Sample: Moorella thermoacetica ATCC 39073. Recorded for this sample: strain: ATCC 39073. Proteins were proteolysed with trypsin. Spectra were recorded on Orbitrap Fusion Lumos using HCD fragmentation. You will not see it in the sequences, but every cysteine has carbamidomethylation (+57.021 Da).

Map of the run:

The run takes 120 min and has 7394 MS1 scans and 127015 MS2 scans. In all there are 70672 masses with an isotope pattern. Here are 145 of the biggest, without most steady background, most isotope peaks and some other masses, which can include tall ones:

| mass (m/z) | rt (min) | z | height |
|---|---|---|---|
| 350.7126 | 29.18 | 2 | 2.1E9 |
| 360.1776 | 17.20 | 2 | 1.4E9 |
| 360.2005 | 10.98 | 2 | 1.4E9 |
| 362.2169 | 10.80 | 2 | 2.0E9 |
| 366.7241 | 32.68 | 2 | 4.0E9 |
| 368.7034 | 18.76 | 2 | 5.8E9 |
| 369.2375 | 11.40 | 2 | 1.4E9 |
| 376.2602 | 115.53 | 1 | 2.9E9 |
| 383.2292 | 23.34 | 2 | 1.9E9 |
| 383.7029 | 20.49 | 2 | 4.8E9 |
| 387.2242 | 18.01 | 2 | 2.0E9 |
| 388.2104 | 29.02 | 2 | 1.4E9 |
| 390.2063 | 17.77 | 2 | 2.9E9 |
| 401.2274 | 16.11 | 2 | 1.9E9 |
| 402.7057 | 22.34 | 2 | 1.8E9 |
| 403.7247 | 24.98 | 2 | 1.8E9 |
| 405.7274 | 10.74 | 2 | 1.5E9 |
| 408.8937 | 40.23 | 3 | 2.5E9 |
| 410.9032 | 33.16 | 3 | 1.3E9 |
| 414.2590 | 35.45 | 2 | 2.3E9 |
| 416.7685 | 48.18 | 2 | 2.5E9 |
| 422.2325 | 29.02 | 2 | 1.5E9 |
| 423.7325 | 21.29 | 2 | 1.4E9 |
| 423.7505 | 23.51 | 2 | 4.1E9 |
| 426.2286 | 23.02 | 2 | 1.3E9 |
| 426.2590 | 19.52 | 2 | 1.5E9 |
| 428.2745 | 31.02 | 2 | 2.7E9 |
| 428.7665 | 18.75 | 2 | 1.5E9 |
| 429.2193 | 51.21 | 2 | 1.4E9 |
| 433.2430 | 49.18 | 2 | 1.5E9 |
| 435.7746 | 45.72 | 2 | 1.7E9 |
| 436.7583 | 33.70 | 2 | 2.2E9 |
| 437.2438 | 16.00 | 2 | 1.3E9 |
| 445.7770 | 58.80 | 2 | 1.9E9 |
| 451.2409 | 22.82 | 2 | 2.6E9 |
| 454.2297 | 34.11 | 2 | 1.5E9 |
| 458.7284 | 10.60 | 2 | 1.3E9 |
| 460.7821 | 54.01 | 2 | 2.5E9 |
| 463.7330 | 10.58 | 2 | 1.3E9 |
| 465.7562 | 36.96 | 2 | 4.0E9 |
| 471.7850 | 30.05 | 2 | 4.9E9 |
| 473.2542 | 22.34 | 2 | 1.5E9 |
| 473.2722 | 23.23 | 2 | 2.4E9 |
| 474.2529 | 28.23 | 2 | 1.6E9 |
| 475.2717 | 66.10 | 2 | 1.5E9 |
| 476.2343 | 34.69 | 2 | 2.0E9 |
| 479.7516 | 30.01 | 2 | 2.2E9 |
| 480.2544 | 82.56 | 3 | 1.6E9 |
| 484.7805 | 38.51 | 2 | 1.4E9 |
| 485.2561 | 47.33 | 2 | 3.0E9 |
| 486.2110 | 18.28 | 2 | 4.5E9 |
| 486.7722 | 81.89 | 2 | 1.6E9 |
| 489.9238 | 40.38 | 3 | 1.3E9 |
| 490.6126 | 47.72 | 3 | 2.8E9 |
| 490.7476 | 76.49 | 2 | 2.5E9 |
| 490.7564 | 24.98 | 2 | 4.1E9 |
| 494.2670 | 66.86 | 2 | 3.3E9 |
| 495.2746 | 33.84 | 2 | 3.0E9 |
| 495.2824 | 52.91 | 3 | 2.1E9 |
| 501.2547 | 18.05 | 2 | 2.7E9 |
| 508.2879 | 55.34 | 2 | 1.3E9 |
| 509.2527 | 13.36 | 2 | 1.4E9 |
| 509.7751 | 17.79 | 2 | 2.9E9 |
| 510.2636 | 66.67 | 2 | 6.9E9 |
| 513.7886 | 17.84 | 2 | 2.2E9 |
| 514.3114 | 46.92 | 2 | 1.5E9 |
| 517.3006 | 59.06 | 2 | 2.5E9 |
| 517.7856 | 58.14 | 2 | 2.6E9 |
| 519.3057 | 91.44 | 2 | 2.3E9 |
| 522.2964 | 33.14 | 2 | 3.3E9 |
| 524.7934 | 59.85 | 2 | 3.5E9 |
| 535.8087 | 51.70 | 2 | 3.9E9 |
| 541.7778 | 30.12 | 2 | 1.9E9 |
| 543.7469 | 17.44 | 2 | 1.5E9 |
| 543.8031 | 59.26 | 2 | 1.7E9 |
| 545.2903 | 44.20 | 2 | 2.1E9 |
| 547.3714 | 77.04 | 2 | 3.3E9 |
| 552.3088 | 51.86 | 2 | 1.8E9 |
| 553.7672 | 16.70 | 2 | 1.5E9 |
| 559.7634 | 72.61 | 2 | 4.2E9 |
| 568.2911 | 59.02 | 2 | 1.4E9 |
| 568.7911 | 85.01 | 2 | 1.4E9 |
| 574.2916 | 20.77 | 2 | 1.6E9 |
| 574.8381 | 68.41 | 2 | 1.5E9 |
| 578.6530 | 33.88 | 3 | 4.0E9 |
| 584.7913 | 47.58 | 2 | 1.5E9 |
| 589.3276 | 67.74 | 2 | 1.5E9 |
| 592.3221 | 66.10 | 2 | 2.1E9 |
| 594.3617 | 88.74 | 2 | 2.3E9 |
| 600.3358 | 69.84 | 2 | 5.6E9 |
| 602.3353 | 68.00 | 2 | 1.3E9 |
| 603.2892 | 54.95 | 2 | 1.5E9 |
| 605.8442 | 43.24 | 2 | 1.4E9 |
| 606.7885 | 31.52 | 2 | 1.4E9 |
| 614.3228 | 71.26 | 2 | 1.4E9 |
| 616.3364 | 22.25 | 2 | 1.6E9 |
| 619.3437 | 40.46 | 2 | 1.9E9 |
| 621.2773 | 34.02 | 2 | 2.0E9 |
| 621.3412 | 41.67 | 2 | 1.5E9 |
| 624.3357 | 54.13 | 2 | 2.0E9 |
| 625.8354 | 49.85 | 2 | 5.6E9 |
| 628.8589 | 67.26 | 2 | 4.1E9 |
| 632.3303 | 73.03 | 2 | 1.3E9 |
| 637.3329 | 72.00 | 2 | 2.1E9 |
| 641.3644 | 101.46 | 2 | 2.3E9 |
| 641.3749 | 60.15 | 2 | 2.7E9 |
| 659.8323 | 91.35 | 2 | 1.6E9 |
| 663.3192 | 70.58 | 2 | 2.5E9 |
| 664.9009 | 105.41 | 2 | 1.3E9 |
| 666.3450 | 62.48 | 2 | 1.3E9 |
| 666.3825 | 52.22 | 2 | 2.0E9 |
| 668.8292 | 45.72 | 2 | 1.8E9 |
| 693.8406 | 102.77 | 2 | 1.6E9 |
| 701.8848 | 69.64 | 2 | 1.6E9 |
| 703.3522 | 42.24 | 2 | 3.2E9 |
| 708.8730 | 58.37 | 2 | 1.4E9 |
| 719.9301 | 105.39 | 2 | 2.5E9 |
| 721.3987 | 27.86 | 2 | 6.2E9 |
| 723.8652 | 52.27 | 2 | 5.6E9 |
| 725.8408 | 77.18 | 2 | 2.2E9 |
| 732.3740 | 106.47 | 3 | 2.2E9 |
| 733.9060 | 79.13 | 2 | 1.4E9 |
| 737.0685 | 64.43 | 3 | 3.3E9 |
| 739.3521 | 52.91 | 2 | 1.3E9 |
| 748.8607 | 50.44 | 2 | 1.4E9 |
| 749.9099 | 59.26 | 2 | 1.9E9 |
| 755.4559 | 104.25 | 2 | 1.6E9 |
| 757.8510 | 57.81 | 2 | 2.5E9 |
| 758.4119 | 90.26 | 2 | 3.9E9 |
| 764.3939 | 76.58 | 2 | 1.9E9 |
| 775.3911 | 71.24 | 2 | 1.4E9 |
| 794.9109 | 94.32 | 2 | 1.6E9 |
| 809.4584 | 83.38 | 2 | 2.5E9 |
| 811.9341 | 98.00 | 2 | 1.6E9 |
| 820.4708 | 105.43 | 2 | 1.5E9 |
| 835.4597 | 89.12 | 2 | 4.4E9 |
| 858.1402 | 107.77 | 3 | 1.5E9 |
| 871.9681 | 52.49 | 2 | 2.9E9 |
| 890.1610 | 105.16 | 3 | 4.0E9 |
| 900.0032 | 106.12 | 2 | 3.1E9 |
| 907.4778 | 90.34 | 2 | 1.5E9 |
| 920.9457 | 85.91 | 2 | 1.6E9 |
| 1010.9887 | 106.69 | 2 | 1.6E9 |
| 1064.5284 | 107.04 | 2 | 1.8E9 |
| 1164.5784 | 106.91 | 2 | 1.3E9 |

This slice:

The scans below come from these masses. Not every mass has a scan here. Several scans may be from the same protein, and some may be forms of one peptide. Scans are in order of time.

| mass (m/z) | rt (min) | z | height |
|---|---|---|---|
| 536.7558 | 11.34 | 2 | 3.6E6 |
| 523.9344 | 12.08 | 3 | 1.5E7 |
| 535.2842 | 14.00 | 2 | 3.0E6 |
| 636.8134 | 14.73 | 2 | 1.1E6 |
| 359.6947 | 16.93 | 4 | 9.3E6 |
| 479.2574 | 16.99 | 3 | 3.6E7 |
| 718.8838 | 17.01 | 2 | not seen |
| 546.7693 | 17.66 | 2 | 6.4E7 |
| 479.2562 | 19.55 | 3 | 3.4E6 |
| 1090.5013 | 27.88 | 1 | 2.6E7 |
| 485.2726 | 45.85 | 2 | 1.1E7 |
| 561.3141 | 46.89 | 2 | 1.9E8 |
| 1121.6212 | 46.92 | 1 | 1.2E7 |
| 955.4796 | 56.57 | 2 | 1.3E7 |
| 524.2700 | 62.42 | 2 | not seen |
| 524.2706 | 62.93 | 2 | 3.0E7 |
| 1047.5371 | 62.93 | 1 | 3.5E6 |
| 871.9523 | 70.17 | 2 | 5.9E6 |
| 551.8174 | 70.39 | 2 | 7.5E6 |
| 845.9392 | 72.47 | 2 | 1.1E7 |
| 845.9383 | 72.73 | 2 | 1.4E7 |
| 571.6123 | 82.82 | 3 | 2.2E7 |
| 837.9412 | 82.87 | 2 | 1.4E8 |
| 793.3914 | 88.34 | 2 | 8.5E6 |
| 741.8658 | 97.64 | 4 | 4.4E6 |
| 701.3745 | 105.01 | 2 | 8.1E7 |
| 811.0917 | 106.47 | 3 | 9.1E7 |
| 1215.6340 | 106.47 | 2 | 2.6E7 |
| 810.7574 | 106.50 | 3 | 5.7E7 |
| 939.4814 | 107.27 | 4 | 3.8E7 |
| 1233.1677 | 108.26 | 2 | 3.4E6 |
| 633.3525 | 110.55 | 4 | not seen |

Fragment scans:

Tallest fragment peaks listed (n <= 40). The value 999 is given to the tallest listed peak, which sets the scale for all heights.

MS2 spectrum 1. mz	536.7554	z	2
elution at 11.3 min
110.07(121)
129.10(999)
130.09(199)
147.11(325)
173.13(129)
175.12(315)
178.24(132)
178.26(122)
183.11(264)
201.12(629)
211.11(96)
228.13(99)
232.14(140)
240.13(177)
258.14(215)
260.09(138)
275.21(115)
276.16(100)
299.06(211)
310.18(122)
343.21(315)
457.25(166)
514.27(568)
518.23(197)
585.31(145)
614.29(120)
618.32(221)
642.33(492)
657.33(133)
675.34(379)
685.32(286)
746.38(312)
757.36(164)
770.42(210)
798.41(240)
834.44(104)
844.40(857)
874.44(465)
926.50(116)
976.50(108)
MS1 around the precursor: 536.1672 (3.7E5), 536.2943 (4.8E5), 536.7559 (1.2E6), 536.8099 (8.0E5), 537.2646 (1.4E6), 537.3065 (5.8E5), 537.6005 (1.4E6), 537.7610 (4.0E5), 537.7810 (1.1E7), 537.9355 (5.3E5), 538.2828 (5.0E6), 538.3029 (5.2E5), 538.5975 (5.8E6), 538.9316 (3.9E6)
Fragment annotation: 175.12 -> y1 +R, 232.14 -> y2 +G, 457.25 -> y4 +PQ, 514.27 -> y5 +G, 585.31 -> y6 +A, 642.33 -> y7 +G, 757.36 -> y8 +D, 844.40 -> y9 +S, 211.11 -> b2-H2O, 201.12 -> a2, 260.09 -> SDG internal
Likeliest peptide: EVSDGAGPQGR
Probability: 0.99
Alternatives: none

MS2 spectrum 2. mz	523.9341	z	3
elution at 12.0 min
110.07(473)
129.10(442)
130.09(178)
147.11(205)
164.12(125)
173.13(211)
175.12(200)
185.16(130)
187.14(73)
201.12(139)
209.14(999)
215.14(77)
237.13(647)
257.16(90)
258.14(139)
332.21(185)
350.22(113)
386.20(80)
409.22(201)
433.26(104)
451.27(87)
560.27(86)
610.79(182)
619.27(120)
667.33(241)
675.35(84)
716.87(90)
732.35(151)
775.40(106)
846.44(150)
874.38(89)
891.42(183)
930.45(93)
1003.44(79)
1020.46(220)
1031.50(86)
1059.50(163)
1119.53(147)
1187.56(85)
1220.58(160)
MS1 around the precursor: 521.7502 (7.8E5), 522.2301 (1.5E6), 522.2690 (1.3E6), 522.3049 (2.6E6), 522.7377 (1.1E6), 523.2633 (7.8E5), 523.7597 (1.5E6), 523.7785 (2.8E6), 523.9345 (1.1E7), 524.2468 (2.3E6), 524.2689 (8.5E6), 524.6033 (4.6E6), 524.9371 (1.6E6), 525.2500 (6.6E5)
Fragment annotation: 147.11 -> y1 +K, 675.35 -> y5, 891.42 -> y7 +SE, 1020.46 -> y8 +E, 1119.53 -> y9 +V, 560.27 -> y9++, 1220.58 -> y10 +T, 610.79 -> y10++, 667.33 -> y11++ +I, 716.87 -> y12++ +V, 237.13 -> b2 +HV, 350.22 -> b3 +I, 451.27 -> b4 +T, 129.10 -> y1-H2O, 130.09 -> y1-NH3, 257.16 -> y2-H2O, 258.14 -> y2-NH3, 386.20 -> y3-H2O, 1003.44 -> y8-NH3, 332.21 -> b3-H2O, 433.26 -> b4-H2O, 209.14 -> a2, 173.13 -> TV-CO internal, 187.14 -> IT-CO internal, 201.12 -> TV internal, 215.14 -> IT internal, 110.07 -> H immonium
Likeliest peptide: HVITVESERDEQK
Probability: 0.99
Alternatives: none

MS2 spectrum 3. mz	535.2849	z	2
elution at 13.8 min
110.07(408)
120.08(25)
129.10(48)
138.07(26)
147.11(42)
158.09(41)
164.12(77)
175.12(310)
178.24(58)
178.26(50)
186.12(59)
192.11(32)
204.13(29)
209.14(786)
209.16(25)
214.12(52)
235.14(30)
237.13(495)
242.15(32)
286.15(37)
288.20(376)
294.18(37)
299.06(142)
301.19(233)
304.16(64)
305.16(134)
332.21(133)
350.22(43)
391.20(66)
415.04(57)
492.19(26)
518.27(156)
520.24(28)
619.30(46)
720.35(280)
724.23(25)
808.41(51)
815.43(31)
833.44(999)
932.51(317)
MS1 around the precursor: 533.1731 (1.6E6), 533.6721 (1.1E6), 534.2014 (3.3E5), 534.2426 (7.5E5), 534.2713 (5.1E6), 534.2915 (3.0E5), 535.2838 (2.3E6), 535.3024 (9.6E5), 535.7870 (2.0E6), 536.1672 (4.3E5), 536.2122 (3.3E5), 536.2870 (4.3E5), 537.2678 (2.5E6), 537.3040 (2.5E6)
Against scan 2, this peptide measures about 500.23 Da lighter. The peaks in common include scan 2's b2 and b3. Moved by the same mass: that scan's y5 to 175.12 (y1 here), y7 to 391.20 (y3 here), y8 to 520.24 (y4 here), y9 to 619.30 (y5 here), y10 to 720.35 (y6 here).
Fragment annotation: 175.12 -> y1 +R, 304.16 -> y2 +E, 391.20 -> y3 +S, 520.24 -> y4 +E, 619.30 -> y5 +V, 720.35 -> y6 +T, 833.44 -> y7 +I, 932.51 -> y8 +V, 237.13 -> b2 +HV, 350.22 -> b3 +I, 158.09 -> y1-NH3, 286.15 -> y2-H2O, 815.43 -> y7-H2O, 332.21 -> b3-H2O, 209.14 -> a2, 110.07 -> H immonium
Likeliest peptide: HVITVESER
Probability: 0.99
Alternatives: none

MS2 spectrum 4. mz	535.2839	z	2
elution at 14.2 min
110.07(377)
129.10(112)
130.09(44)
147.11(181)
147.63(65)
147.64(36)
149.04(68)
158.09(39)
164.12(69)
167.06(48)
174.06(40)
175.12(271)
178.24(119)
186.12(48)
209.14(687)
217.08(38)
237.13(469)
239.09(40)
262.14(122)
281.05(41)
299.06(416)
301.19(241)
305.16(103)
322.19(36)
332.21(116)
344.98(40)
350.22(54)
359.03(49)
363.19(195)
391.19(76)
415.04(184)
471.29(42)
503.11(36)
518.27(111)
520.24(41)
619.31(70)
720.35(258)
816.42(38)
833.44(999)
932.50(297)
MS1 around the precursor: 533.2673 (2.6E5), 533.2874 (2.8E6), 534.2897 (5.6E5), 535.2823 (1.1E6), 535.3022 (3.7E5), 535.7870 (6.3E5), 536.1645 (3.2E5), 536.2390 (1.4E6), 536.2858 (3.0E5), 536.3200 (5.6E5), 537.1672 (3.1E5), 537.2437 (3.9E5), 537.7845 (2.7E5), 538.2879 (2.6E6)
Same precursor as scan 3 and at about the same time. The peaks in common include scan 3's b3, y1, y3, y4, y5, y6, y7 and y8.
Fragment annotation: 175.12 -> y1 +R, 391.19 -> y3 +SE, 520.24 -> y4 +E, 619.31 -> y5 +V, 720.35 -> y6 +T, 833.44 -> y7 +I, 932.50 -> y8 +V, 237.13 -> b2 +HV, 350.22 -> b3 +I, 158.09 -> y1-NH3, 332.21 -> b3-H2O, 209.14 -> a2, 217.08 -> ES internal, 110.07 -> H immonium
Likeliest peptide: HVITVESER
Probability: 0.99
Alternatives: none

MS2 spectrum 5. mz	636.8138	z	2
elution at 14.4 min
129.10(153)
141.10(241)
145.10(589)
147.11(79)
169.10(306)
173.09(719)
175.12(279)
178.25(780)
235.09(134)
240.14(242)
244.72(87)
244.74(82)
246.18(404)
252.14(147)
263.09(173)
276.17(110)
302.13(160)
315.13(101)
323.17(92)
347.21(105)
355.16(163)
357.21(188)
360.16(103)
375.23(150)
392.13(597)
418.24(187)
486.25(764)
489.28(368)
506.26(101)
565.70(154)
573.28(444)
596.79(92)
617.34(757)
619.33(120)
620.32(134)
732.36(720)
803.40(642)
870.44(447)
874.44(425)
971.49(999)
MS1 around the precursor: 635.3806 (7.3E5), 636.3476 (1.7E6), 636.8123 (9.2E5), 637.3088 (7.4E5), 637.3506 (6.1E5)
Fragment annotation: 175.12 -> y1 +R, 276.17 -> y2 +T, 347.21 -> y3 +A, 418.24 -> y4 +A, 489.28 -> y5 +A, 617.34 -> y6 +Q, 732.36 -> y7 +D, 803.40 -> y8 +A, 874.44 -> y9 +A, 971.49 -> y10 +P, 486.25 -> y10++, 173.09 -> b2 +TA, 302.13 -> b3 +E, 145.10 -> a2, 141.10 -> PA-CO internal, 169.10 -> PA internal, 240.14 -> PAA internal, 315.13 -> ADQ internal, 355.16 -> PAAD internal
Likeliest peptide: TAEPAADQAAATR
Probability: 0.99
Alternatives: none

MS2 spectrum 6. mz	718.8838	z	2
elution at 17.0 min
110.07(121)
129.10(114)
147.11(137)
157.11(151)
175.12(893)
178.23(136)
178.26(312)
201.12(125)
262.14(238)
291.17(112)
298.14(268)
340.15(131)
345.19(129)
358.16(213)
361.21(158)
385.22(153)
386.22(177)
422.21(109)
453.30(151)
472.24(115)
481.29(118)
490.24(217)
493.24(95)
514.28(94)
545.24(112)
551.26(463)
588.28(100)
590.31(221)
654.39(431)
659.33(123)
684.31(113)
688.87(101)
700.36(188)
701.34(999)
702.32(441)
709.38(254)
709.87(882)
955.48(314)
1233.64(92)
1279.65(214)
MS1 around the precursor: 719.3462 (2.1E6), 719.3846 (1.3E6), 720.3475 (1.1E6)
Fragment annotation: 175.12 -> y1 +R, 955.48 -> y9, 1279.65 -> y12 +PNL, 481.29 -> b4, 514.28 -> b10++, 157.11 -> y1-H2O, 453.30 -> a4, 709.38 -> parent-H2O++, 709.87 -> parent-NH3++, 490.24 -> PPASH internal, 110.07 -> H immonium
Likeliest peptide: RPNLPPASHGSFR via the M+1 peak
Probability: 0.75
Alternatives: none

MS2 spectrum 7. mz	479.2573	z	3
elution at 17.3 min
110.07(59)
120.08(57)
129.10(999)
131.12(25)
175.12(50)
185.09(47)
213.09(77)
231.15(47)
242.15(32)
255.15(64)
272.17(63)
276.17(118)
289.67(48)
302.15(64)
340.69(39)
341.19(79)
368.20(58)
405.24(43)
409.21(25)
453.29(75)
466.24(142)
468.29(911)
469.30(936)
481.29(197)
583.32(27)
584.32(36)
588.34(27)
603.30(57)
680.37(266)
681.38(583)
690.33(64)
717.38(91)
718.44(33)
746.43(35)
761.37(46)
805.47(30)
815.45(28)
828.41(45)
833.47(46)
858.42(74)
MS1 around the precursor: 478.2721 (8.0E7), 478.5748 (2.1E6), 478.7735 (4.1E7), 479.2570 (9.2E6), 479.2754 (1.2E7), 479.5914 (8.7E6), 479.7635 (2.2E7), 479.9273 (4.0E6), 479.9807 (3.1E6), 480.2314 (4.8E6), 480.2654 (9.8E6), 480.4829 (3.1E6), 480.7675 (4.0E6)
Fragment annotation: 175.12 -> y1 +R, 466.24 -> y4 +GSF, 603.30 -> y5 +H, 302.15 -> y5++, 690.33 -> y6 +S, 761.37 -> y7 +A, 858.42 -> y8 +P, 368.20 -> b3 +RPN, 481.29 -> b4 +L, 289.67 -> b5++ +P, 746.43 -> b7 +PA, 833.47 -> b8 +S, 815.45 -> b8-H2O, 453.29 -> a4, 718.44 -> a7, 805.47 -> a8, 110.07 -> H immonium, 120.08 -> F immonium
Likeliest peptide: RPNLPPASHGSFR
Probability: 0.99
Alternatives: none

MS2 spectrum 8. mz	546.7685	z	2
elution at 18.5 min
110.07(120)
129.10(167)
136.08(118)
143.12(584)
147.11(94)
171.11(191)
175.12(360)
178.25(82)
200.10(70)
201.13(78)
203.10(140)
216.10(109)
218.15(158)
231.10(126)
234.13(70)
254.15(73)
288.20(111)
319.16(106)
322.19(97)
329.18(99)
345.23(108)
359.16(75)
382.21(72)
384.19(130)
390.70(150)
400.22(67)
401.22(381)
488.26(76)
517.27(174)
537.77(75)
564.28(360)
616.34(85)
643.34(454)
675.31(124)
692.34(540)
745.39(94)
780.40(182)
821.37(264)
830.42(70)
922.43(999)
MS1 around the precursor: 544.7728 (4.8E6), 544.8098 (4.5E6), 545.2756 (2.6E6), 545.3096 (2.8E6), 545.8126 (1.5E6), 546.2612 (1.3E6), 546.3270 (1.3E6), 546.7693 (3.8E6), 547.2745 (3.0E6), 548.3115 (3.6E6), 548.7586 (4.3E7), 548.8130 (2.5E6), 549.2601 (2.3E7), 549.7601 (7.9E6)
Fragment annotation: 175.12 -> y1 +R, 401.22 -> y3 +PE, 564.28 -> y4 +Y, 821.37 -> y6 +EQ, 922.43 -> y7 +T, 171.11 -> b2 +AV, 384.19 -> y3-NH3, 254.15 -> b3-H2O, 143.12 -> a2, 201.13 -> VT internal, 203.10 -> TE-CO internal, 231.10 -> TE internal, 359.16 -> TEQ internal, 136.08 -> Y immonium
Likeliest peptide: AVTEQYPER
Probability: 0.99
Alternatives: none

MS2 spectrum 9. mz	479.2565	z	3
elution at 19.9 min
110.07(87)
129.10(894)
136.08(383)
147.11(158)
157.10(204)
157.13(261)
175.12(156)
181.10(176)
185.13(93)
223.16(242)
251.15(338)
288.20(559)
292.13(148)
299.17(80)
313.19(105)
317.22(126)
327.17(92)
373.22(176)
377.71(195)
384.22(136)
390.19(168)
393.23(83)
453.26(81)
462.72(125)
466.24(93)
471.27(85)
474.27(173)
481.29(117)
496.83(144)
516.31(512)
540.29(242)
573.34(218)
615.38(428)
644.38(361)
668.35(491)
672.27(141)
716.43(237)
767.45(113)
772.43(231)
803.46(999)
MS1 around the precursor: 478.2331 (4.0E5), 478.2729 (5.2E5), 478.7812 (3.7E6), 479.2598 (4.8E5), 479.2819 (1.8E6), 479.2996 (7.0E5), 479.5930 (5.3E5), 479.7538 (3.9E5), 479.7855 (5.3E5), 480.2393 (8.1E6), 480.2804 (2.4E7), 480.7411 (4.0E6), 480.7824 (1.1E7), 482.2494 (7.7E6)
The same precursor as scan 7, but 3 min later. Shared peaks include that scan's b4, y1 and y4.
Fragment annotation: 175.12 -> y1 +R, 466.24 -> y4 +GSF, 481.29 -> b4, 110.07 -> H immonium
Likeliest peptide: RPNLPPASHGSFR
Probability: 0.90
Alternatives: none
Another precursor seems to contribute: ALQAVTPTR/2 at m/z 478.78, with 185.13 -> b2, 313.19 -> b3, 373.22 -> y3, 384.22 -> b4, 474.27 -> y4, 573.34 -> y5, 644.38 -> y6, 772.43 -> y7

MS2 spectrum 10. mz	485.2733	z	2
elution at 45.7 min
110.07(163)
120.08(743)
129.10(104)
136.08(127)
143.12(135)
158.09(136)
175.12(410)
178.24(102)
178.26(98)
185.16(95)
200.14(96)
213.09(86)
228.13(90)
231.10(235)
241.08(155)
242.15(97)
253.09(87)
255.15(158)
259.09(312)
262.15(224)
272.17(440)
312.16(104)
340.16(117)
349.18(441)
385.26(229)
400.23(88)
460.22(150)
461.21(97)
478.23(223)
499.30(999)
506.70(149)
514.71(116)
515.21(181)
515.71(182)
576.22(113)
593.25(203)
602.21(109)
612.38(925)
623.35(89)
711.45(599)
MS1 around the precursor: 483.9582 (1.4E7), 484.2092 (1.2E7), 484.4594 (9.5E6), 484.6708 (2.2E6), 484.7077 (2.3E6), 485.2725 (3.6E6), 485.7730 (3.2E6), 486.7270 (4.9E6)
Fragment annotation: 175.12 -> y1 +R, 272.17 -> y2 +P, 385.26 -> y3 +I, 499.30 -> y4 +N, 612.38 -> y5 +L, 711.45 -> y6 +V, 259.09 -> b2 +EE, 158.09 -> y1-NH3, 255.15 -> y2-NH3, 241.08 -> b2-H2O, 231.10 -> a2, 200.14 -> LN-CO internal, 228.13 -> LN internal
Likeliest peptide: EEVLNIPR
Probability: 0.99
Alternatives: none

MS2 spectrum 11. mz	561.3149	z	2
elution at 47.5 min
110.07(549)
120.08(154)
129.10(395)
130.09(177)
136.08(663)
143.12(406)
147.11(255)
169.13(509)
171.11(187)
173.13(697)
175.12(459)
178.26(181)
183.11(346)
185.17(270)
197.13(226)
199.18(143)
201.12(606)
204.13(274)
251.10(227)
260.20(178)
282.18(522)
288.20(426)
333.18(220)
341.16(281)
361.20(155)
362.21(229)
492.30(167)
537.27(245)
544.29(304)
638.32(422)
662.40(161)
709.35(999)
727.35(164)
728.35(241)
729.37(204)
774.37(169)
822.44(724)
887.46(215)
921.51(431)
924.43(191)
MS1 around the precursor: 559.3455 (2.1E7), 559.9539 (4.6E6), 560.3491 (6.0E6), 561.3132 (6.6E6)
Fragment annotation: 147.11 -> y1 +K, 204.13 -> y2 +G, 333.18 -> y3 +E, 537.27 -> y5 +GF, 638.32 -> y6 +T, 709.35 -> y7 +A, 822.44 -> y8 +I, 921.51 -> y9 +V, 201.12 -> b2 +VT, 129.10 -> y1-H2O, 130.09 -> y1-NH3, 183.11 -> b2-H2O, 282.18 -> b3-H2O, 173.13 -> a2, 120.08 -> F immonium
Likeliest peptide: VTVIATGFEGK
Probability: 0.99
Alternatives: none

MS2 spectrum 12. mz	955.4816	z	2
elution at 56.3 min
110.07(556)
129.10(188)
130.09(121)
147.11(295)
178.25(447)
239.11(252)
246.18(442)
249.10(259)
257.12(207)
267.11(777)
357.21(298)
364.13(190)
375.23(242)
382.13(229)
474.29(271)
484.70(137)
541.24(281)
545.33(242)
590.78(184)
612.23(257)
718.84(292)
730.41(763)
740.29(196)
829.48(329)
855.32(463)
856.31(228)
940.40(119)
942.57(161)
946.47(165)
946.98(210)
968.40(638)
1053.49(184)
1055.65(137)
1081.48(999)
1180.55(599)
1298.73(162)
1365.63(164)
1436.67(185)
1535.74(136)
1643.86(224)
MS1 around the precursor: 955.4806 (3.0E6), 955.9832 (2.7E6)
Fragment annotation: 147.11 -> y1 +K, 246.18 -> y2 +V, 375.23 -> y3 +E, 474.29 -> y4 +V, 545.33 -> y5 +A, 730.41 -> y7 +GQ, 829.48 -> y8 +V, 942.57 -> y9 +L, 1055.65 -> y10 +L, 1298.73 -> y12 +QD, 1643.86 -> y15 +DTE, 267.11 -> b2 +HE, 382.13 -> b3 +D, 612.23 -> b5 +TE, 740.29 -> b6 +Q, 855.32 -> b7 +D, 968.40 -> b8 +L, 484.70 -> b8++, 1081.48 -> b9 +L, 541.24 -> b9++, 1180.55 -> b10 +V, 590.78 -> b10++, 1365.63 -> b12 +GQ, 1436.67 -> b13 +A, 718.84 -> b13++, 1535.74 -> b14 +V, 129.10 -> y1-H2O, 130.09 -> y1-NH3, 357.21 -> y3-H2O, 249.10 -> b2-H2O, 364.13 -> b3-H2O, 239.11 -> a2, 940.40 -> a8, 1053.49 -> a9, 946.47 -> parent-H2O++, 946.98 -> parent-NH3++, 257.12 -> GQA internal, 110.07 -> H immonium
Likeliest peptide: HEDTEQDLLVGQAVEVK
Probability: 0.99
Alternatives: none

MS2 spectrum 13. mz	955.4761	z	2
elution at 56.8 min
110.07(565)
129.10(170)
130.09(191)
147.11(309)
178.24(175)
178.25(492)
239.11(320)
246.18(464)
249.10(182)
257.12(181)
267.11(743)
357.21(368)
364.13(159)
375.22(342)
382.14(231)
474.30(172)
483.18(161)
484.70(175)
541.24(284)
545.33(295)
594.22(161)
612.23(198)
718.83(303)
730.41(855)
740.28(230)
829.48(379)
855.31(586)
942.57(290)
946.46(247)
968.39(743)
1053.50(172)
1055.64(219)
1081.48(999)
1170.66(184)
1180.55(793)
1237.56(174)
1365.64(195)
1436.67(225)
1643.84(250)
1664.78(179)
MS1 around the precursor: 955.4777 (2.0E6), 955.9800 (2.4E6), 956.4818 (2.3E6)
The same precursor as scan 12. Shared peaks include scan 12's y3, y4, y5, y7, y8, y9, y10 and y15.
Fragment annotation: 147.11 -> y1 +K, 246.18 -> y2 +V, 375.22 -> y3 +E, 474.30 -> y4 +V, 545.33 -> y5 +A, 730.41 -> y7 +GQ, 829.48 -> y8 +V, 942.57 -> y9 +L, 1055.64 -> y10 +L, 1170.66 -> y11 +D, 1643.84 -> y15, 267.11 -> b2 +HE, 382.14 -> b3 +D, 483.18 -> b4 +T, 612.23 -> b5 +E, 740.28 -> b6 +Q, 855.31 -> b7 +D, 968.39 -> b8 +L, 484.70 -> b8++, 1081.48 -> b9 +L, 541.24 -> b9++, 1180.55 -> b10 +V, 1237.56 -> b11 +G, 1365.64 -> b12 +Q, 1436.67 -> b13 +A, 718.83 -> b13++, 1664.78 -> b15 +VE, 129.10 -> y1-H2O, 130.09 -> y1-NH3, 357.21 -> y3-H2O, 249.10 -> b2-H2O, 364.13 -> b3-H2O, 594.22 -> b5-H2O, 239.11 -> a2, 946.46 -> parent-H2O++, 257.12 -> GQA internal, 110.07 -> H immonium
Likeliest peptide: HEDTEQDLLVGQAVEVK
Probability: 0.99
Alternatives: none

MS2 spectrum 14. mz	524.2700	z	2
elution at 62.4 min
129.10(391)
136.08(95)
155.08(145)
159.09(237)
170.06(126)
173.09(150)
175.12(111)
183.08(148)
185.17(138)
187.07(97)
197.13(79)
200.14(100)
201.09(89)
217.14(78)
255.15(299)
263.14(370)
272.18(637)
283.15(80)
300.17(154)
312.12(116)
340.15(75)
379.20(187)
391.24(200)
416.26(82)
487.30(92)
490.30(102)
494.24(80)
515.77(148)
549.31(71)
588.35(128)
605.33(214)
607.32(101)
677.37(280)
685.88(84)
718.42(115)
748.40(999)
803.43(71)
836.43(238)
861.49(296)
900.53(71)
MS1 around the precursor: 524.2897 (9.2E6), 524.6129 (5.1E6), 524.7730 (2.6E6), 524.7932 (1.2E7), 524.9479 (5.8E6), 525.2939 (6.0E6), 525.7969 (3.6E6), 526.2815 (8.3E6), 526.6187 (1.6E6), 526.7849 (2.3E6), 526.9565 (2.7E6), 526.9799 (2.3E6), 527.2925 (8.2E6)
Fragment annotation: 263.14 -> y2 +PF, 391.24 -> y3 +K, 490.30 -> y4 +V, 605.33 -> y5 +D, 718.42 -> y6 +L, 201.09 -> b2 +EA, 183.08 -> b2-H2O, 312.12 -> b3-H2O, 173.09 -> a2
Likeliest peptide: EAELDVKPF
Probability: 0.99
Alternatives: none

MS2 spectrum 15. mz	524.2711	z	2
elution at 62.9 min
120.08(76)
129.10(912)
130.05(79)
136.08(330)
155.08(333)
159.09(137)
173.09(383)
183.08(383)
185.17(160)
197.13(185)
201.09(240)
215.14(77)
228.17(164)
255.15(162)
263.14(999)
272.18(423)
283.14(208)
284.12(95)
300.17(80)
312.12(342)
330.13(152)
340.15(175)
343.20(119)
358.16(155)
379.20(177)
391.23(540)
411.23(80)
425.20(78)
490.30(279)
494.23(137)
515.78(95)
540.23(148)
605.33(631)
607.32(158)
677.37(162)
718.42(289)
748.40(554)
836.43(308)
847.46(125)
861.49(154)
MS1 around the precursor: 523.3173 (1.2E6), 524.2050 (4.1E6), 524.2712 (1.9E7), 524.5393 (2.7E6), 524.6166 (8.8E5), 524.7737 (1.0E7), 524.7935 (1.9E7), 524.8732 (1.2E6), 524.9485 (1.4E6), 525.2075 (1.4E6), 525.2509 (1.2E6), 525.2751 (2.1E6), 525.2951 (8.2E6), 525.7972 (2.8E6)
Same precursor as scan 14 and at about the same time. The peaks in common include scan 14's b2, y2, y3, y4, y5 and y6.
Fragment annotation: 263.14 -> y2 +PF, 391.23 -> y3 +K, 490.30 -> y4 +V, 605.33 -> y5 +D, 718.42 -> y6 +L, 847.46 -> y7 +E, 201.09 -> b2 +EA, 330.13 -> b3 +E, 183.08 -> b2-H2O, 312.12 -> b3-H2O, 425.20 -> b4-H2O, 540.23 -> b5-H2O, 173.09 -> a2, 228.17 -> VK internal, 340.15 -> ELD-H2O internal, 343.20 -> DVK internal, 358.16 -> ELD internal, 120.08 -> F immonium
Likeliest peptide: EAELDVKPF
Probability: 0.99
Alternatives: none

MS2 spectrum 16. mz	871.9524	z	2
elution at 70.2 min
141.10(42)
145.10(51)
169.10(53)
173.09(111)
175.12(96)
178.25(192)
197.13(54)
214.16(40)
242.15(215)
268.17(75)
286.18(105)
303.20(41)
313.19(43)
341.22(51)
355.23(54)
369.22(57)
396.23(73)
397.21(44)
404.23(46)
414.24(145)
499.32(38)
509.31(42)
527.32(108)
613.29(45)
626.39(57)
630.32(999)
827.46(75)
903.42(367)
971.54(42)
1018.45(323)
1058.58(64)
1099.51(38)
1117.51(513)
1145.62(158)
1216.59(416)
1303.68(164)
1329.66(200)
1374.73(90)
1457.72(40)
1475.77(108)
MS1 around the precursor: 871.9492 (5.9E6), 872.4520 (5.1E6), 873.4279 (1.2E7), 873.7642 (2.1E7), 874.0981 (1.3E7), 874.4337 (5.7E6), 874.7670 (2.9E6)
Fragment annotation: 175.12 -> y1 +R, 404.23 -> y3 +QT, 630.32 -> y5 +PE, 903.42 -> y8 +GTD, 1018.45 -> y9 +D, 1117.51 -> y10 +V, 1216.59 -> y11 +V, 1329.66 -> y12 +L, 1457.72 -> y13 +Q, 173.09 -> b2 +TA, 286.18 -> b3 +L, 414.24 -> b4 +Q, 527.32 -> b5 +L, 626.39 -> b6 +V, 613.29 -> y5-NH3, 1099.51 -> y10-H2O, 268.17 -> b3-H2O, 396.23 -> b4-H2O, 397.21 -> b4-NH3, 509.31 -> b5-H2O, 145.10 -> a2, 499.32 -> a5, 214.16 -> LQ-CO internal, 242.15 -> LQ internal, 313.19 -> ALQ internal, 341.22 -> QLV internal, 355.23 -> LQL internal
Likeliest peptide: TALQLVVDGTDPEQTR
Probability: 0.99
Alternatives: none

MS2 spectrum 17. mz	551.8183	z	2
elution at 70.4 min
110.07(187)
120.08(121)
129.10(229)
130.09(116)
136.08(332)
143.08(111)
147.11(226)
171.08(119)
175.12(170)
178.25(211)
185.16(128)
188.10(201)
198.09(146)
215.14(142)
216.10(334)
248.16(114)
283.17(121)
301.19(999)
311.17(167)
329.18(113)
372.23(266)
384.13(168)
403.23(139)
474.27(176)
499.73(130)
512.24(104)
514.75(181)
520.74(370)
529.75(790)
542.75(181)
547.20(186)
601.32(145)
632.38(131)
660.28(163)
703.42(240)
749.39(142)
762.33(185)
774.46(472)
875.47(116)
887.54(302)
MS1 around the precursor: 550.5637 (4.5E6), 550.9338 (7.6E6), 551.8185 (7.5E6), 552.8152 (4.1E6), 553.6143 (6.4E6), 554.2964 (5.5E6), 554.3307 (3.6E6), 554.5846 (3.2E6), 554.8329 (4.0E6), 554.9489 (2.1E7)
Fragment annotation: 147.11 -> y1 +K, 301.19 -> y3 +PG, 372.23 -> y4 +A, 632.38 -> y6 +FL, 703.42 -> y7 +A, 774.46 -> y8 +A, 887.54 -> y9 +L, 216.10 -> b2 +NT, 329.18 -> b3 +L, 129.10 -> y1-H2O, 130.09 -> y1-NH3, 283.17 -> y3-H2O, 198.09 -> b2-H2O, 311.17 -> b3-H2O, 188.10 -> a2, 143.08 -> AA internal, 215.14 -> TL internal, 403.23 -> LAAF internal, 120.08 -> F immonium
Likeliest peptide: NTLAAFLAPGK
Probability: 0.99
Alternatives: none
Another precursor seems to contribute: MDHYILEMQEITK/3 at m/z 550.93, with 248.16 -> y2, 384.13 -> b3, 547.20 -> b4, 660.28 -> b5, 749.39 -> y6

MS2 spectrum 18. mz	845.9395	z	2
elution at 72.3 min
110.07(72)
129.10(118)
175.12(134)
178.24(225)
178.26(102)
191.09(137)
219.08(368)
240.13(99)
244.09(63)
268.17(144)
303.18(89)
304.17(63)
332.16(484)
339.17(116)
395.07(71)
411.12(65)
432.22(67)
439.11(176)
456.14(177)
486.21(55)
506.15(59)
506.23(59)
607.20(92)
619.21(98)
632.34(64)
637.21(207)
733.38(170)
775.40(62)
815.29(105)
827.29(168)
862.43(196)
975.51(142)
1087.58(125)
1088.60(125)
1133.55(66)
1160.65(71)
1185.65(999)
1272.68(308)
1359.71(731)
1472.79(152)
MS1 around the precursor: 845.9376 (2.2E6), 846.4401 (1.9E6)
Fragment annotation: 175.12 -> y1 +R, 303.18 -> y3 +GA, 432.22 -> y4 +E, 632.34 -> y6 +SI, 733.38 -> y7 +T, 862.43 -> y8 +E, 975.51 -> y9 +L, 1088.60 -> y10 +L, 1185.65 -> y11 +P, 1272.68 -> y12 +S, 1359.71 -> y13 +S, 1472.79 -> y14 +I, 219.08 -> b2 +M[+15.9949]A, 332.16 -> b3 +I, 506.23 -> b5 +SS, 268.17 -> b3-CH4SO, 191.09 -> a2, 304.17 -> a3
Likeliest peptide: M[+15.9949]AISSPLLETSIEGAR
Probability: 0.99
Alternatives: none

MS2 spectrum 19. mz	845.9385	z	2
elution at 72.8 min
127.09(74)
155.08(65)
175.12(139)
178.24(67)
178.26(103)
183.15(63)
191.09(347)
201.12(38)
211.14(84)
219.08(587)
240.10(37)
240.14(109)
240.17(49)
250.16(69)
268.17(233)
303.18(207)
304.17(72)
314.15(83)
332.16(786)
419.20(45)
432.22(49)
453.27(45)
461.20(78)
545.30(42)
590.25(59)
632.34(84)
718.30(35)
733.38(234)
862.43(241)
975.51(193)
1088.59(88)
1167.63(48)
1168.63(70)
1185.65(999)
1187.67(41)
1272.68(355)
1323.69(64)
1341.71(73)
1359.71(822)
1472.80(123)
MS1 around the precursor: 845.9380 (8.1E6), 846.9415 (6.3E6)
The same precursor as scan 18 and at about the same time. Shared peaks include scan 18's y7, y8, y9, y10, y11, y12, y13 and y14.
Fragment annotation: 175.12 -> y1 +R, 303.18 -> y3 +GA, 432.22 -> y4 +E, 545.30 -> y5 +I, 632.34 -> y6 +S, 733.38 -> y7 +T, 862.43 -> y8 +E, 975.51 -> y9 +L, 1088.59 -> y10 +L, 1185.65 -> y11 +P, 1272.68 -> y12 +S, 1359.71 -> y13 +S, 1472.80 -> y14 +I, 219.08 -> b2 +M[+15.9949]A, 332.16 -> b3 +I, 419.20 -> b4 +S, 1167.63 -> y11-H2O, 1341.71 -> y13-H2O, 155.08 -> b2-CH4SO, 268.17 -> b3-CH4SO, 314.15 -> b3-H2O, 191.09 -> a2, 304.17 -> a3, 183.15 -> PL-CO internal, 201.12 -> IS internal, 211.14 -> PL internal, 453.27 -> PLLE internal
Likeliest peptide: M[+15.9949]AISSPLLETSIEGAR
Probability: 0.99
Alternatives: none

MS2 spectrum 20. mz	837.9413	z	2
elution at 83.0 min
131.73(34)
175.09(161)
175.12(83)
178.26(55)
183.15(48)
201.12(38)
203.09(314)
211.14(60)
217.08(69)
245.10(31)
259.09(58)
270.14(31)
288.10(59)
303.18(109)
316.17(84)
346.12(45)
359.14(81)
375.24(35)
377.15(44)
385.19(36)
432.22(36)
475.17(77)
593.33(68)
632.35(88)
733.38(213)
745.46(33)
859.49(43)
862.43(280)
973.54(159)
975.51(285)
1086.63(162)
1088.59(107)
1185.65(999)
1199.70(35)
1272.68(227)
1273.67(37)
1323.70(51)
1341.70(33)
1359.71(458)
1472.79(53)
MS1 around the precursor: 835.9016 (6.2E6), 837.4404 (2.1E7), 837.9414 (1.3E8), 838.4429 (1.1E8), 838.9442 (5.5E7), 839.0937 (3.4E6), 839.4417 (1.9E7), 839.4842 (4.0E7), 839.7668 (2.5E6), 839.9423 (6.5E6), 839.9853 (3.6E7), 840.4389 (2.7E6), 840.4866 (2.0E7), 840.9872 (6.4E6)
Compared with scan 19, the neutral mass is about 15.99 Da lighter. The peaks in common include scan 19's y7, y8, y9, y10, y11, y12, y13 and y14. Shifted by that mass: scan 19's b2 to 203.09, b3 to 316.17.
Fragment annotation: 175.12 -> y1 +R, 303.18 -> y3 +GA, 432.22 -> y4 +E, 733.38 -> y7 +TSI, 862.43 -> y8 +E, 975.51 -> y9 +L, 1088.59 -> y10 +L, 1185.65 -> y11 +P, 593.33 -> y11++, 1272.68 -> y12 +S, 1359.71 -> y13 +S, 1472.79 -> y14 +I, 203.09 -> b2 +MA, 316.17 -> b3 +I, 1341.70 -> y13-H2O, 385.19 -> b4-H2O, 175.09 -> a2, 183.15 -> PL-CO internal, 201.12 -> IS internal, 211.14 -> PL internal
Likeliest peptide: MAISSPLLETSIEGAR
Probability: 0.99
Alternatives: none
Another precursor seems to contribute: SEEEIINNLSAVTVR/2 at m/z 837.44, with 217.08 -> b2, 346.12 -> b3, 375.24 -> y3, 475.17 -> b4, 745.46 -> y7, 859.49 -> y8, 973.54 -> y9, 1086.63 -> y10

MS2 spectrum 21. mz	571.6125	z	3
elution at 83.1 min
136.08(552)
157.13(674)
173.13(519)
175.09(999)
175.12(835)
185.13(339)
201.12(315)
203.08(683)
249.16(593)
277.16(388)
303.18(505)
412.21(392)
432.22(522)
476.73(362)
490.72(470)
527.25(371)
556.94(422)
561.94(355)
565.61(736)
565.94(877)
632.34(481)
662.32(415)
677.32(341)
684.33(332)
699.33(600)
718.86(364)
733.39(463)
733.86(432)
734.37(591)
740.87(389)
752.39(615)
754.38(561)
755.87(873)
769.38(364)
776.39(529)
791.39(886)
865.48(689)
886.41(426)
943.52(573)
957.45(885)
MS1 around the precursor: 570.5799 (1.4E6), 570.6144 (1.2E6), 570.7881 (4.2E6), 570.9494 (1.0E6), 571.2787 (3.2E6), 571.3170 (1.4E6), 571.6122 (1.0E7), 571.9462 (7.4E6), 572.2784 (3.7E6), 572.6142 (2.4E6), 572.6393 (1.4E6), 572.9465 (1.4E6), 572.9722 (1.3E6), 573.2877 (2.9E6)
Relative to scan 20, this peptide measures about 37.95 Da heavier. The peaks in common include scan 20's b2, y1, y3, y4 and y7.
Fragment annotation: 175.12 -> y1 +R, 303.18 -> y3 +GA, 432.22 -> y4 +E, 632.34 -> y6 +SI, 733.39 -> y7 +T, 699.33 -> y13++, 755.87 -> y14++ +I, 791.39 -> y15++ +A, 203.08 -> b2 +MA, 175.09 -> a2, 565.61 -> parent-H2O+++, 565.94 -> parent-NH3+++
Likeliest peptide: MAISSPLLETSIEGAR, carrying a calcium ion in place of two protons (+37.947 Da) at an undetermined site
Probability: 0.90
Alternatives: none

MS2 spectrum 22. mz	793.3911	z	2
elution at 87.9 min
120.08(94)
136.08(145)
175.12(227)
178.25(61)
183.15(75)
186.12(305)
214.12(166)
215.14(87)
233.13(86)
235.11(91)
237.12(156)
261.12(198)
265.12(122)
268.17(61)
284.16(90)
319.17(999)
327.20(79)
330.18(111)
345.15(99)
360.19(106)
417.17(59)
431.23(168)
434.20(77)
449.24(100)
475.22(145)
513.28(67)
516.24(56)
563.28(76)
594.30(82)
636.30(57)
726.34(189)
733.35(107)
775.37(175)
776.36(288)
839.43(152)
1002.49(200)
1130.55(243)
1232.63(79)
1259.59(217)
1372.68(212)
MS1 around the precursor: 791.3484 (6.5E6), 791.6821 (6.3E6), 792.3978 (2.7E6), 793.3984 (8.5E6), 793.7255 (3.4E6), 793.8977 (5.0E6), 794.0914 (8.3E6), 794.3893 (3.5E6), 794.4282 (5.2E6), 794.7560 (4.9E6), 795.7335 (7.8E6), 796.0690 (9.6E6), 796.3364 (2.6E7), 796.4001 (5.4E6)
Fragment annotation: 175.12 -> y1 +R, 563.28 -> y5, 726.34 -> y6 +Y, 839.43 -> y7 +I, 1002.49 -> y8 +Y, 1130.55 -> y9 +Q, 1259.59 -> y10 +E, 1372.68 -> y11 +L, 214.12 -> b2 +NV, 327.20 -> b3 +L, 475.22 -> y4-NH3, 186.12 -> a2, 449.24 -> IYAT internal, 136.08 -> Y immonium
Likeliest peptide: NVLEQYIYATSER
Probability: 0.90
Alternatives: none

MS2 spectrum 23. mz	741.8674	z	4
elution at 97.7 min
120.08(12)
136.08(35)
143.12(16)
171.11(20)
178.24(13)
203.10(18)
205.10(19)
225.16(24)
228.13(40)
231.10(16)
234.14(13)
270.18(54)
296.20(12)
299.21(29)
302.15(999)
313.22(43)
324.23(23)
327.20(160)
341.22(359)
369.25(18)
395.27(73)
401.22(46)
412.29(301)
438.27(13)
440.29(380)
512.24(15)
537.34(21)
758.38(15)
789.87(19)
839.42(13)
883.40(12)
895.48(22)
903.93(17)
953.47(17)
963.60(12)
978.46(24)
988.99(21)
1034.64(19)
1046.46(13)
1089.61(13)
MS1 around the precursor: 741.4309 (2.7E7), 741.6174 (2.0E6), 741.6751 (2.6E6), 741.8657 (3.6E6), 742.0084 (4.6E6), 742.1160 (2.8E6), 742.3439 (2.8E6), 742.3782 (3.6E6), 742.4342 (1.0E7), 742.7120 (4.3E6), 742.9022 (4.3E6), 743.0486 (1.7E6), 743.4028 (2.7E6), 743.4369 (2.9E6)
Fragment annotation: 789.87 -> y16++, 839.42 -> y17++ +V, 903.93 -> y18++ +E, 953.47 -> y19++ +V, 988.99 -> y20++ +A
Likeliest peptide: EMSVVAEAGIAVEVGGVHAMHDATEGGLAR via the M+1 peak
Probability: 0.60
Alternatives: none
Another precursor seems to contribute: IIGDHTDMYAQGYFVYDSK/3 at m/z 741.67, with 234.14 -> y2, 512.24 -> y4, 758.38 -> y6, 883.40 -> b8, 978.46 -> y8, 1046.46 -> b9

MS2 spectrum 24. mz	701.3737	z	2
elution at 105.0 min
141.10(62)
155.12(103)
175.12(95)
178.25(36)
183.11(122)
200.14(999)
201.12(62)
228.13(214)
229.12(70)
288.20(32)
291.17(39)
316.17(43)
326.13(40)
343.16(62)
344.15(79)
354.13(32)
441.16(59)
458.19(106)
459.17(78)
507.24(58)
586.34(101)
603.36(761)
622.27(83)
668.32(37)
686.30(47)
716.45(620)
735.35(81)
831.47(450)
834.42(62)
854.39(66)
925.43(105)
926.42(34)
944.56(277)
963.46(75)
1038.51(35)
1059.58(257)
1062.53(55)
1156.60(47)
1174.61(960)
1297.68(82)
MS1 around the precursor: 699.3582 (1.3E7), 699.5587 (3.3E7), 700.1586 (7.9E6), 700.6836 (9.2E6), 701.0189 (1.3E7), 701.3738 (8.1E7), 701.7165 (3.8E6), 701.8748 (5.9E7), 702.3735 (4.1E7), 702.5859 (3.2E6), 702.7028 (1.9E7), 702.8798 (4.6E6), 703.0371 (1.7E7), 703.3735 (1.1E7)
Fragment annotation: 175.12 -> y1 +R, 288.20 -> y2 +L, 603.36 -> y5 +PAF, 716.45 -> y6 +I, 831.47 -> y7 +D, 944.56 -> y8 +L, 1059.58 -> y9 +D, 1174.61 -> y10 +D, 228.13 -> b2 +NI, 343.16 -> b3 +D, 458.19 -> b4 +D, 686.30 -> b6 +LD, 586.34 -> y5-NH3, 1156.60 -> y10-H2O, 326.13 -> b3-NH3, 441.16 -> b4-NH3, 200.14 -> a2, 201.12 -> ID-CO internal, 229.12 -> ID internal, 316.17 -> PAF internal, 344.15 -> IDD internal, 459.17 -> DDLD internal
Likeliest peptide: NIDDLDIPAFLR
Probability: 0.99
Alternatives: none

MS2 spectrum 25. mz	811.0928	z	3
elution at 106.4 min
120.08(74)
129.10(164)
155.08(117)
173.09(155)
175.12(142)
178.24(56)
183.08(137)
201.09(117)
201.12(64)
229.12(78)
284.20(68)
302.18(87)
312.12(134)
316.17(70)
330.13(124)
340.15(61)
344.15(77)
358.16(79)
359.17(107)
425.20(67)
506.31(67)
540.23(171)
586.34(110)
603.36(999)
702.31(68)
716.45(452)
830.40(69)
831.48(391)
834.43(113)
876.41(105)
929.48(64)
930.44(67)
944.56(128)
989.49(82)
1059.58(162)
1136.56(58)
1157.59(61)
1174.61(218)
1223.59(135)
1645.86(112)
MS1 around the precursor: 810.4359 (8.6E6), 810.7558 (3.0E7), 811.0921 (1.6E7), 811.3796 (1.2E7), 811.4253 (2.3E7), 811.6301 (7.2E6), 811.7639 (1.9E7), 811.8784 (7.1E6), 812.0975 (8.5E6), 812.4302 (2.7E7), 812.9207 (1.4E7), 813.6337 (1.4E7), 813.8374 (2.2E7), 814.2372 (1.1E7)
Fragment annotation: 175.12 -> y1 +R, 506.31 -> y4 +AFL, 603.36 -> y5 +P, 302.18 -> y5++, 716.45 -> y6 +I, 831.48 -> y7 +D, 944.56 -> y8 +L, 1059.58 -> y9 +D, 1174.61 -> y10 +D, 1645.86 -> y14, 201.09 -> b2 +EA, 330.13 -> b3 +E, 586.34 -> y5-NH3, 1157.59 -> y10-NH3, 183.08 -> b2-H2O, 312.12 -> b3-H2O, 425.20 -> b4-H2O, 540.23 -> b5-H2O, 989.49 -> b18-H2O++, 173.09 -> a2, 201.12 -> LD-CO internal, 229.12 -> LD internal, 316.17 -> PAF internal, 340.15 -> ELD-H2O internal, 344.15 -> IDD internal, 358.16 -> ELD internal, 359.17 -> PFN internal, 702.31 -> PFNIDD internal, 120.08 -> F immonium
Likeliest peptide: EAELDVKPFNIDDLDIPAFLR via the M+1 peak
Probability: 0.99
Alternatives: none

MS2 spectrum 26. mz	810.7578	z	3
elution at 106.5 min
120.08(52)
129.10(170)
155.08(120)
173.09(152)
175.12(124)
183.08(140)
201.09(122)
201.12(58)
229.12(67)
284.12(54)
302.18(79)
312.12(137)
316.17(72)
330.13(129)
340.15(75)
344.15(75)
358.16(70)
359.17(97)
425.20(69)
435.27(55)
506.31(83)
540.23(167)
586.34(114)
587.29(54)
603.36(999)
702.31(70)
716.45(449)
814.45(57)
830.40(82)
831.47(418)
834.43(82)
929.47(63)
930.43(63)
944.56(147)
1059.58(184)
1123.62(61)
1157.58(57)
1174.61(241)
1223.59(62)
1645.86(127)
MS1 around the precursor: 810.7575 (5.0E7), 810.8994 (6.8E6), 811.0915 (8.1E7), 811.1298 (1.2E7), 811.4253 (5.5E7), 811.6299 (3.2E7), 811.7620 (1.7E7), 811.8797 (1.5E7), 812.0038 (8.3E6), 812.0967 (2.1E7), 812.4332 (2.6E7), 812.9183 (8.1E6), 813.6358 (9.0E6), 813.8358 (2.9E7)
Against scan 24, the neutral mass is about 1028.52 Da heavier. Recurring here: scan 24's y1, y5, y6, y7, y8, y9 and y10.
Fragment annotation: 175.12 -> y1 +R, 435.27 -> y3 +FL, 506.31 -> y4 +A, 603.36 -> y5 +P, 302.18 -> y5++, 716.45 -> y6 +I, 831.47 -> y7 +D, 944.56 -> y8 +L, 1059.58 -> y9 +D, 1174.61 -> y10 +D, 1645.86 -> y14, 201.09 -> b2 +EA, 330.13 -> b3 +E, 586.34 -> y5-NH3, 814.45 -> y7-NH3, 1157.58 -> y10-NH3, 183.08 -> b2-H2O, 312.12 -> b3-H2O, 425.20 -> b4-H2O, 540.23 -> b5-H2O, 173.09 -> a2, 201.12 -> LD-CO internal, 229.12 -> LD internal, 316.17 -> PAF internal, 340.15 -> ELD-H2O internal, 344.15 -> IDD internal, 358.16 -> ELD internal, 359.17 -> PFN internal, 702.31 -> PFNIDD internal, 120.08 -> F immonium
Likeliest peptide: EAELDVKPFNIDDLDIPAFLR
Probability: 0.99
Alternatives: none

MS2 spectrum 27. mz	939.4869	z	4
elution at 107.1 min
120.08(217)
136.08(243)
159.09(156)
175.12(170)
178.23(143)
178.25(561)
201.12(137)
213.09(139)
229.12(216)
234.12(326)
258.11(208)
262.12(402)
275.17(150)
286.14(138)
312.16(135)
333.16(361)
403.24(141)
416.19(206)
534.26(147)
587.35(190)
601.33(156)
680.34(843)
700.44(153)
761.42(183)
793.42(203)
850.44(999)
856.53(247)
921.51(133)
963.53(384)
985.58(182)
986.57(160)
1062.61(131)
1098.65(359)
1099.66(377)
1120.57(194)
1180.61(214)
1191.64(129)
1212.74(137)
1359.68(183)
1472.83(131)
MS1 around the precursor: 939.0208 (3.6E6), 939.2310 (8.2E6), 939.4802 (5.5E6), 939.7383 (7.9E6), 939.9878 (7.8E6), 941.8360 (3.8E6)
Fragment annotation: 175.12 -> y1 +R, 680.34 -> y6, 793.42 -> y7 +L, 850.44 -> y8 +G, 963.53 -> y9 +L, 1062.61 -> y10 +V, 1191.64 -> y11 +E, 262.12 -> b2 +NF, 333.16 -> b3 +A, 234.12 -> a2, 201.12 -> EV-CO internal, 213.09 -> PD internal, 229.12 -> EV internal, 312.16 -> PDV internal, 120.08 -> F immonium, 136.08 -> Y immonium
Likeliest peptide: NFAPDVVFNALHGKPGEDGSVQGLLEVLGLPYTGSR via the M+1 peak
Probability: 0.90
Alternatives: none

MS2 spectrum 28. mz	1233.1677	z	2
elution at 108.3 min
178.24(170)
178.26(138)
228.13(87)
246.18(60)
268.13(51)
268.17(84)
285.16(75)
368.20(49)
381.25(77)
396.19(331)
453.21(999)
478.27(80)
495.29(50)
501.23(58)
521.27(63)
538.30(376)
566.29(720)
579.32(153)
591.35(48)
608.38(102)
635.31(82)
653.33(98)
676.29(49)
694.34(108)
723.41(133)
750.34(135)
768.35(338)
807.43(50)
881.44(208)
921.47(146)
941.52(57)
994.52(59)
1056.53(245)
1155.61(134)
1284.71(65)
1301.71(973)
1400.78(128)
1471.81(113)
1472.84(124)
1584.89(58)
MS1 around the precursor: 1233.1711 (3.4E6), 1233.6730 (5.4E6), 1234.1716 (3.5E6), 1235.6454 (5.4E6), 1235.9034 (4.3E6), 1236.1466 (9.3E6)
Fragment annotation: 246.18 -> y2 +VK, 579.32 -> y5 +FAD, 694.34 -> y6 +D, 807.43 -> y7 +L, 921.47 -> y8 +N, 1301.71 -> y12, 1400.78 -> y13 +V, 1471.81 -> y14 +A, 1584.89 -> y15 +I, 268.13 -> b3 +[-17.0265]-QGV, 396.19 -> b4 +Q, 453.21 -> b5 +G, 566.29 -> b6 +I, 653.33 -> b7 +S, 768.35 -> b8 +D, 881.44 -> b9 +L, 994.52 -> b10 +I, 941.52 -> y18-H2O++, 635.31 -> b7-H2O, 750.34 -> b8-H2O, 368.20 -> a4, 538.30 -> a6, 228.13 -> VQ internal, 268.17 -> AVP internal, 285.16 -> GVQ internal, 381.25 -> IAVP internal, 495.29 -> PGLIN internal
Likeliest peptide: [-17.0265]-QGVQGISDLIAVPGLINLDFADVK
Probability: 0.99
Alternatives: none

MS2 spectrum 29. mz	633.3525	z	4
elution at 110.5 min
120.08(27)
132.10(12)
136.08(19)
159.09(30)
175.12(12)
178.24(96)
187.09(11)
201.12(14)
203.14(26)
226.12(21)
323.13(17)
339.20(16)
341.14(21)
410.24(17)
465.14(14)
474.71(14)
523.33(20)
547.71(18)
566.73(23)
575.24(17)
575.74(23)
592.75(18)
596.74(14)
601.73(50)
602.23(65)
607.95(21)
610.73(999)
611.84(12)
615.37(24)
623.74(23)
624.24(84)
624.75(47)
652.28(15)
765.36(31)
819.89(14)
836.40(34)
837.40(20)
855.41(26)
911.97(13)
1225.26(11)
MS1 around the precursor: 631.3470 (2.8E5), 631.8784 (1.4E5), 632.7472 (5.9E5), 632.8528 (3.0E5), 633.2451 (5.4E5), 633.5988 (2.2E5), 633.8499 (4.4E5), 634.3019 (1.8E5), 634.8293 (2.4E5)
Fragment annotation: none made
Likeliest peptide: unknown

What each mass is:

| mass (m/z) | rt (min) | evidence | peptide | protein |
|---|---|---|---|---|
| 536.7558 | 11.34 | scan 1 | EVSDGAGPQGR | MotA/TolQ/ExbB proton channel (Q2RL99) |
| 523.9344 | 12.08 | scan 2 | HVITVESERDEQK | NADH dehydrogenase subunit I (Q2RJU2) |
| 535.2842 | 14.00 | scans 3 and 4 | HVITVESER | NADH dehydrogenase subunit I (Q2RJU2) |
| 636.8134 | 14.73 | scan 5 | TAEPAADQAAATR | ftsZ |
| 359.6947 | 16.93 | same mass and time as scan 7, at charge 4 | RPNLPPASHGSFR | NADH dehydrogenase subunit I (Q2RJU2) |
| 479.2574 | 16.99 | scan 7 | RPNLPPASHGSFR | NADH dehydrogenase subunit I (Q2RJU2) |
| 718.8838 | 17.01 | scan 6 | RPNLPPASHGSFR via the M+1 peak (uncertain) | NADH dehydrogenase subunit I (Q2RJU2), if the peptide is right |
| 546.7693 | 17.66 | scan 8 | AVTEQYPER | NADH dehydrogenase subunit I (Q2RJU2) |
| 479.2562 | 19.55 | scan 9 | RPNLPPASHGSFR | NADH dehydrogenase subunit I (Q2RJU2) |
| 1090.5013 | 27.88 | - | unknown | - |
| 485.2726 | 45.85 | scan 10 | EEVLNIPR | MotA/TolQ/ExbB proton channel (Q2RL99) |
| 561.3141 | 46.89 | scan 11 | VTVIATGFEGK | ftsZ |
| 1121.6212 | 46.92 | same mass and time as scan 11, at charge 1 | VTVIATGFEGK | ftsZ |
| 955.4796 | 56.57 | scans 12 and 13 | HEDTEQDLLVGQAVEVK | NADH dehydrogenase subunit I (Q2RJU2) |
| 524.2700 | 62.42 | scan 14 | EAELDVKPF | ftsZ |
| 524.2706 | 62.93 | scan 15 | EAELDVKPF | ftsZ |
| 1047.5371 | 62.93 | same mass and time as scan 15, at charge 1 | EAELDVKPF | ftsZ |
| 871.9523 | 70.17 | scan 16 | TALQLVVDGTDPEQTR | MotA/TolQ/ExbB proton channel (Q2RL99) |
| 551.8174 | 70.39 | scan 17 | NTLAAFLAPGK | MotA/TolQ/ExbB proton channel (Q2RL99) |
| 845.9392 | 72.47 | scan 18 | M[+15.9949]AISSPLLETSIEGAR | ftsZ |
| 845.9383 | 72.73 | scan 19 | M[+15.9949]AISSPLLETSIEGAR | ftsZ |
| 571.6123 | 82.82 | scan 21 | MAISSPLLETSIEGAR + a calcium ion in place of two protons (+37.947 Da) (site open) | ftsZ |
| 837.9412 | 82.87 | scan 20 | MAISSPLLETSIEGAR | ftsZ |
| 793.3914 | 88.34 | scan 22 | NVLEQYIYATSER | MotA/TolQ/ExbB proton channel (Q2RL99) |
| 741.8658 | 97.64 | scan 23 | EMSVVAEAGIAVEVGGVHAMHDATEGGLAR via the M+1 peak (uncertain) | AIR synthase related protein-like protein (Q2RKM3), if the peptide is right |
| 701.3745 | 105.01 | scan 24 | NIDDLDIPAFLR | ftsZ |
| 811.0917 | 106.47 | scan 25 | EAELDVKPFNIDDLDIPAFLR via the M+1 peak | ftsZ |
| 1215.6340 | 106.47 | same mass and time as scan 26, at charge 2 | EAELDVKPFNIDDLDIPAFLR | ftsZ |
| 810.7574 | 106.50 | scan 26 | EAELDVKPFNIDDLDIPAFLR | ftsZ |
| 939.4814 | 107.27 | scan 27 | NFAPDVVFNALHGKPGEDGSVQGLLEVLGLPYTGSR via the M+1 peak | ddl |
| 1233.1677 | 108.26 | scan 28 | [-17.0265]-QGVQGISDLIAVPGLINLDFADVK | ftsZ |
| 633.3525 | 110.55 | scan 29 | unknown | - |

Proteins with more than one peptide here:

- Scans 1, 10, 16, 17 and 22: 5 peptides of MotA/TolQ/ExbB proton channel (Moth_0459, Q2RL99). These scans cover residues 56-63, 112-140, 241-251 and 262-272 of its 277 residues.
- Scans 2, 3, 4, 7, 8, 9, 12 and 13: 5 peptides of NADH dehydrogenase subunit I (Moth_0982, Q2RJU2). These scans cover residues 21-42, 61-73 and 115-131 of its 134 residues. Scan 6 may belong here too.
- Scans 5, 11, 14, 15, 18, 19, 20, 21, 24, 25, 26 and 28: 7 peptides of Cell division protein FtsZ (ftsZ, Q2RK72). These scans cover residues 193-216, 244-259 and 309-353 of its 355 residues.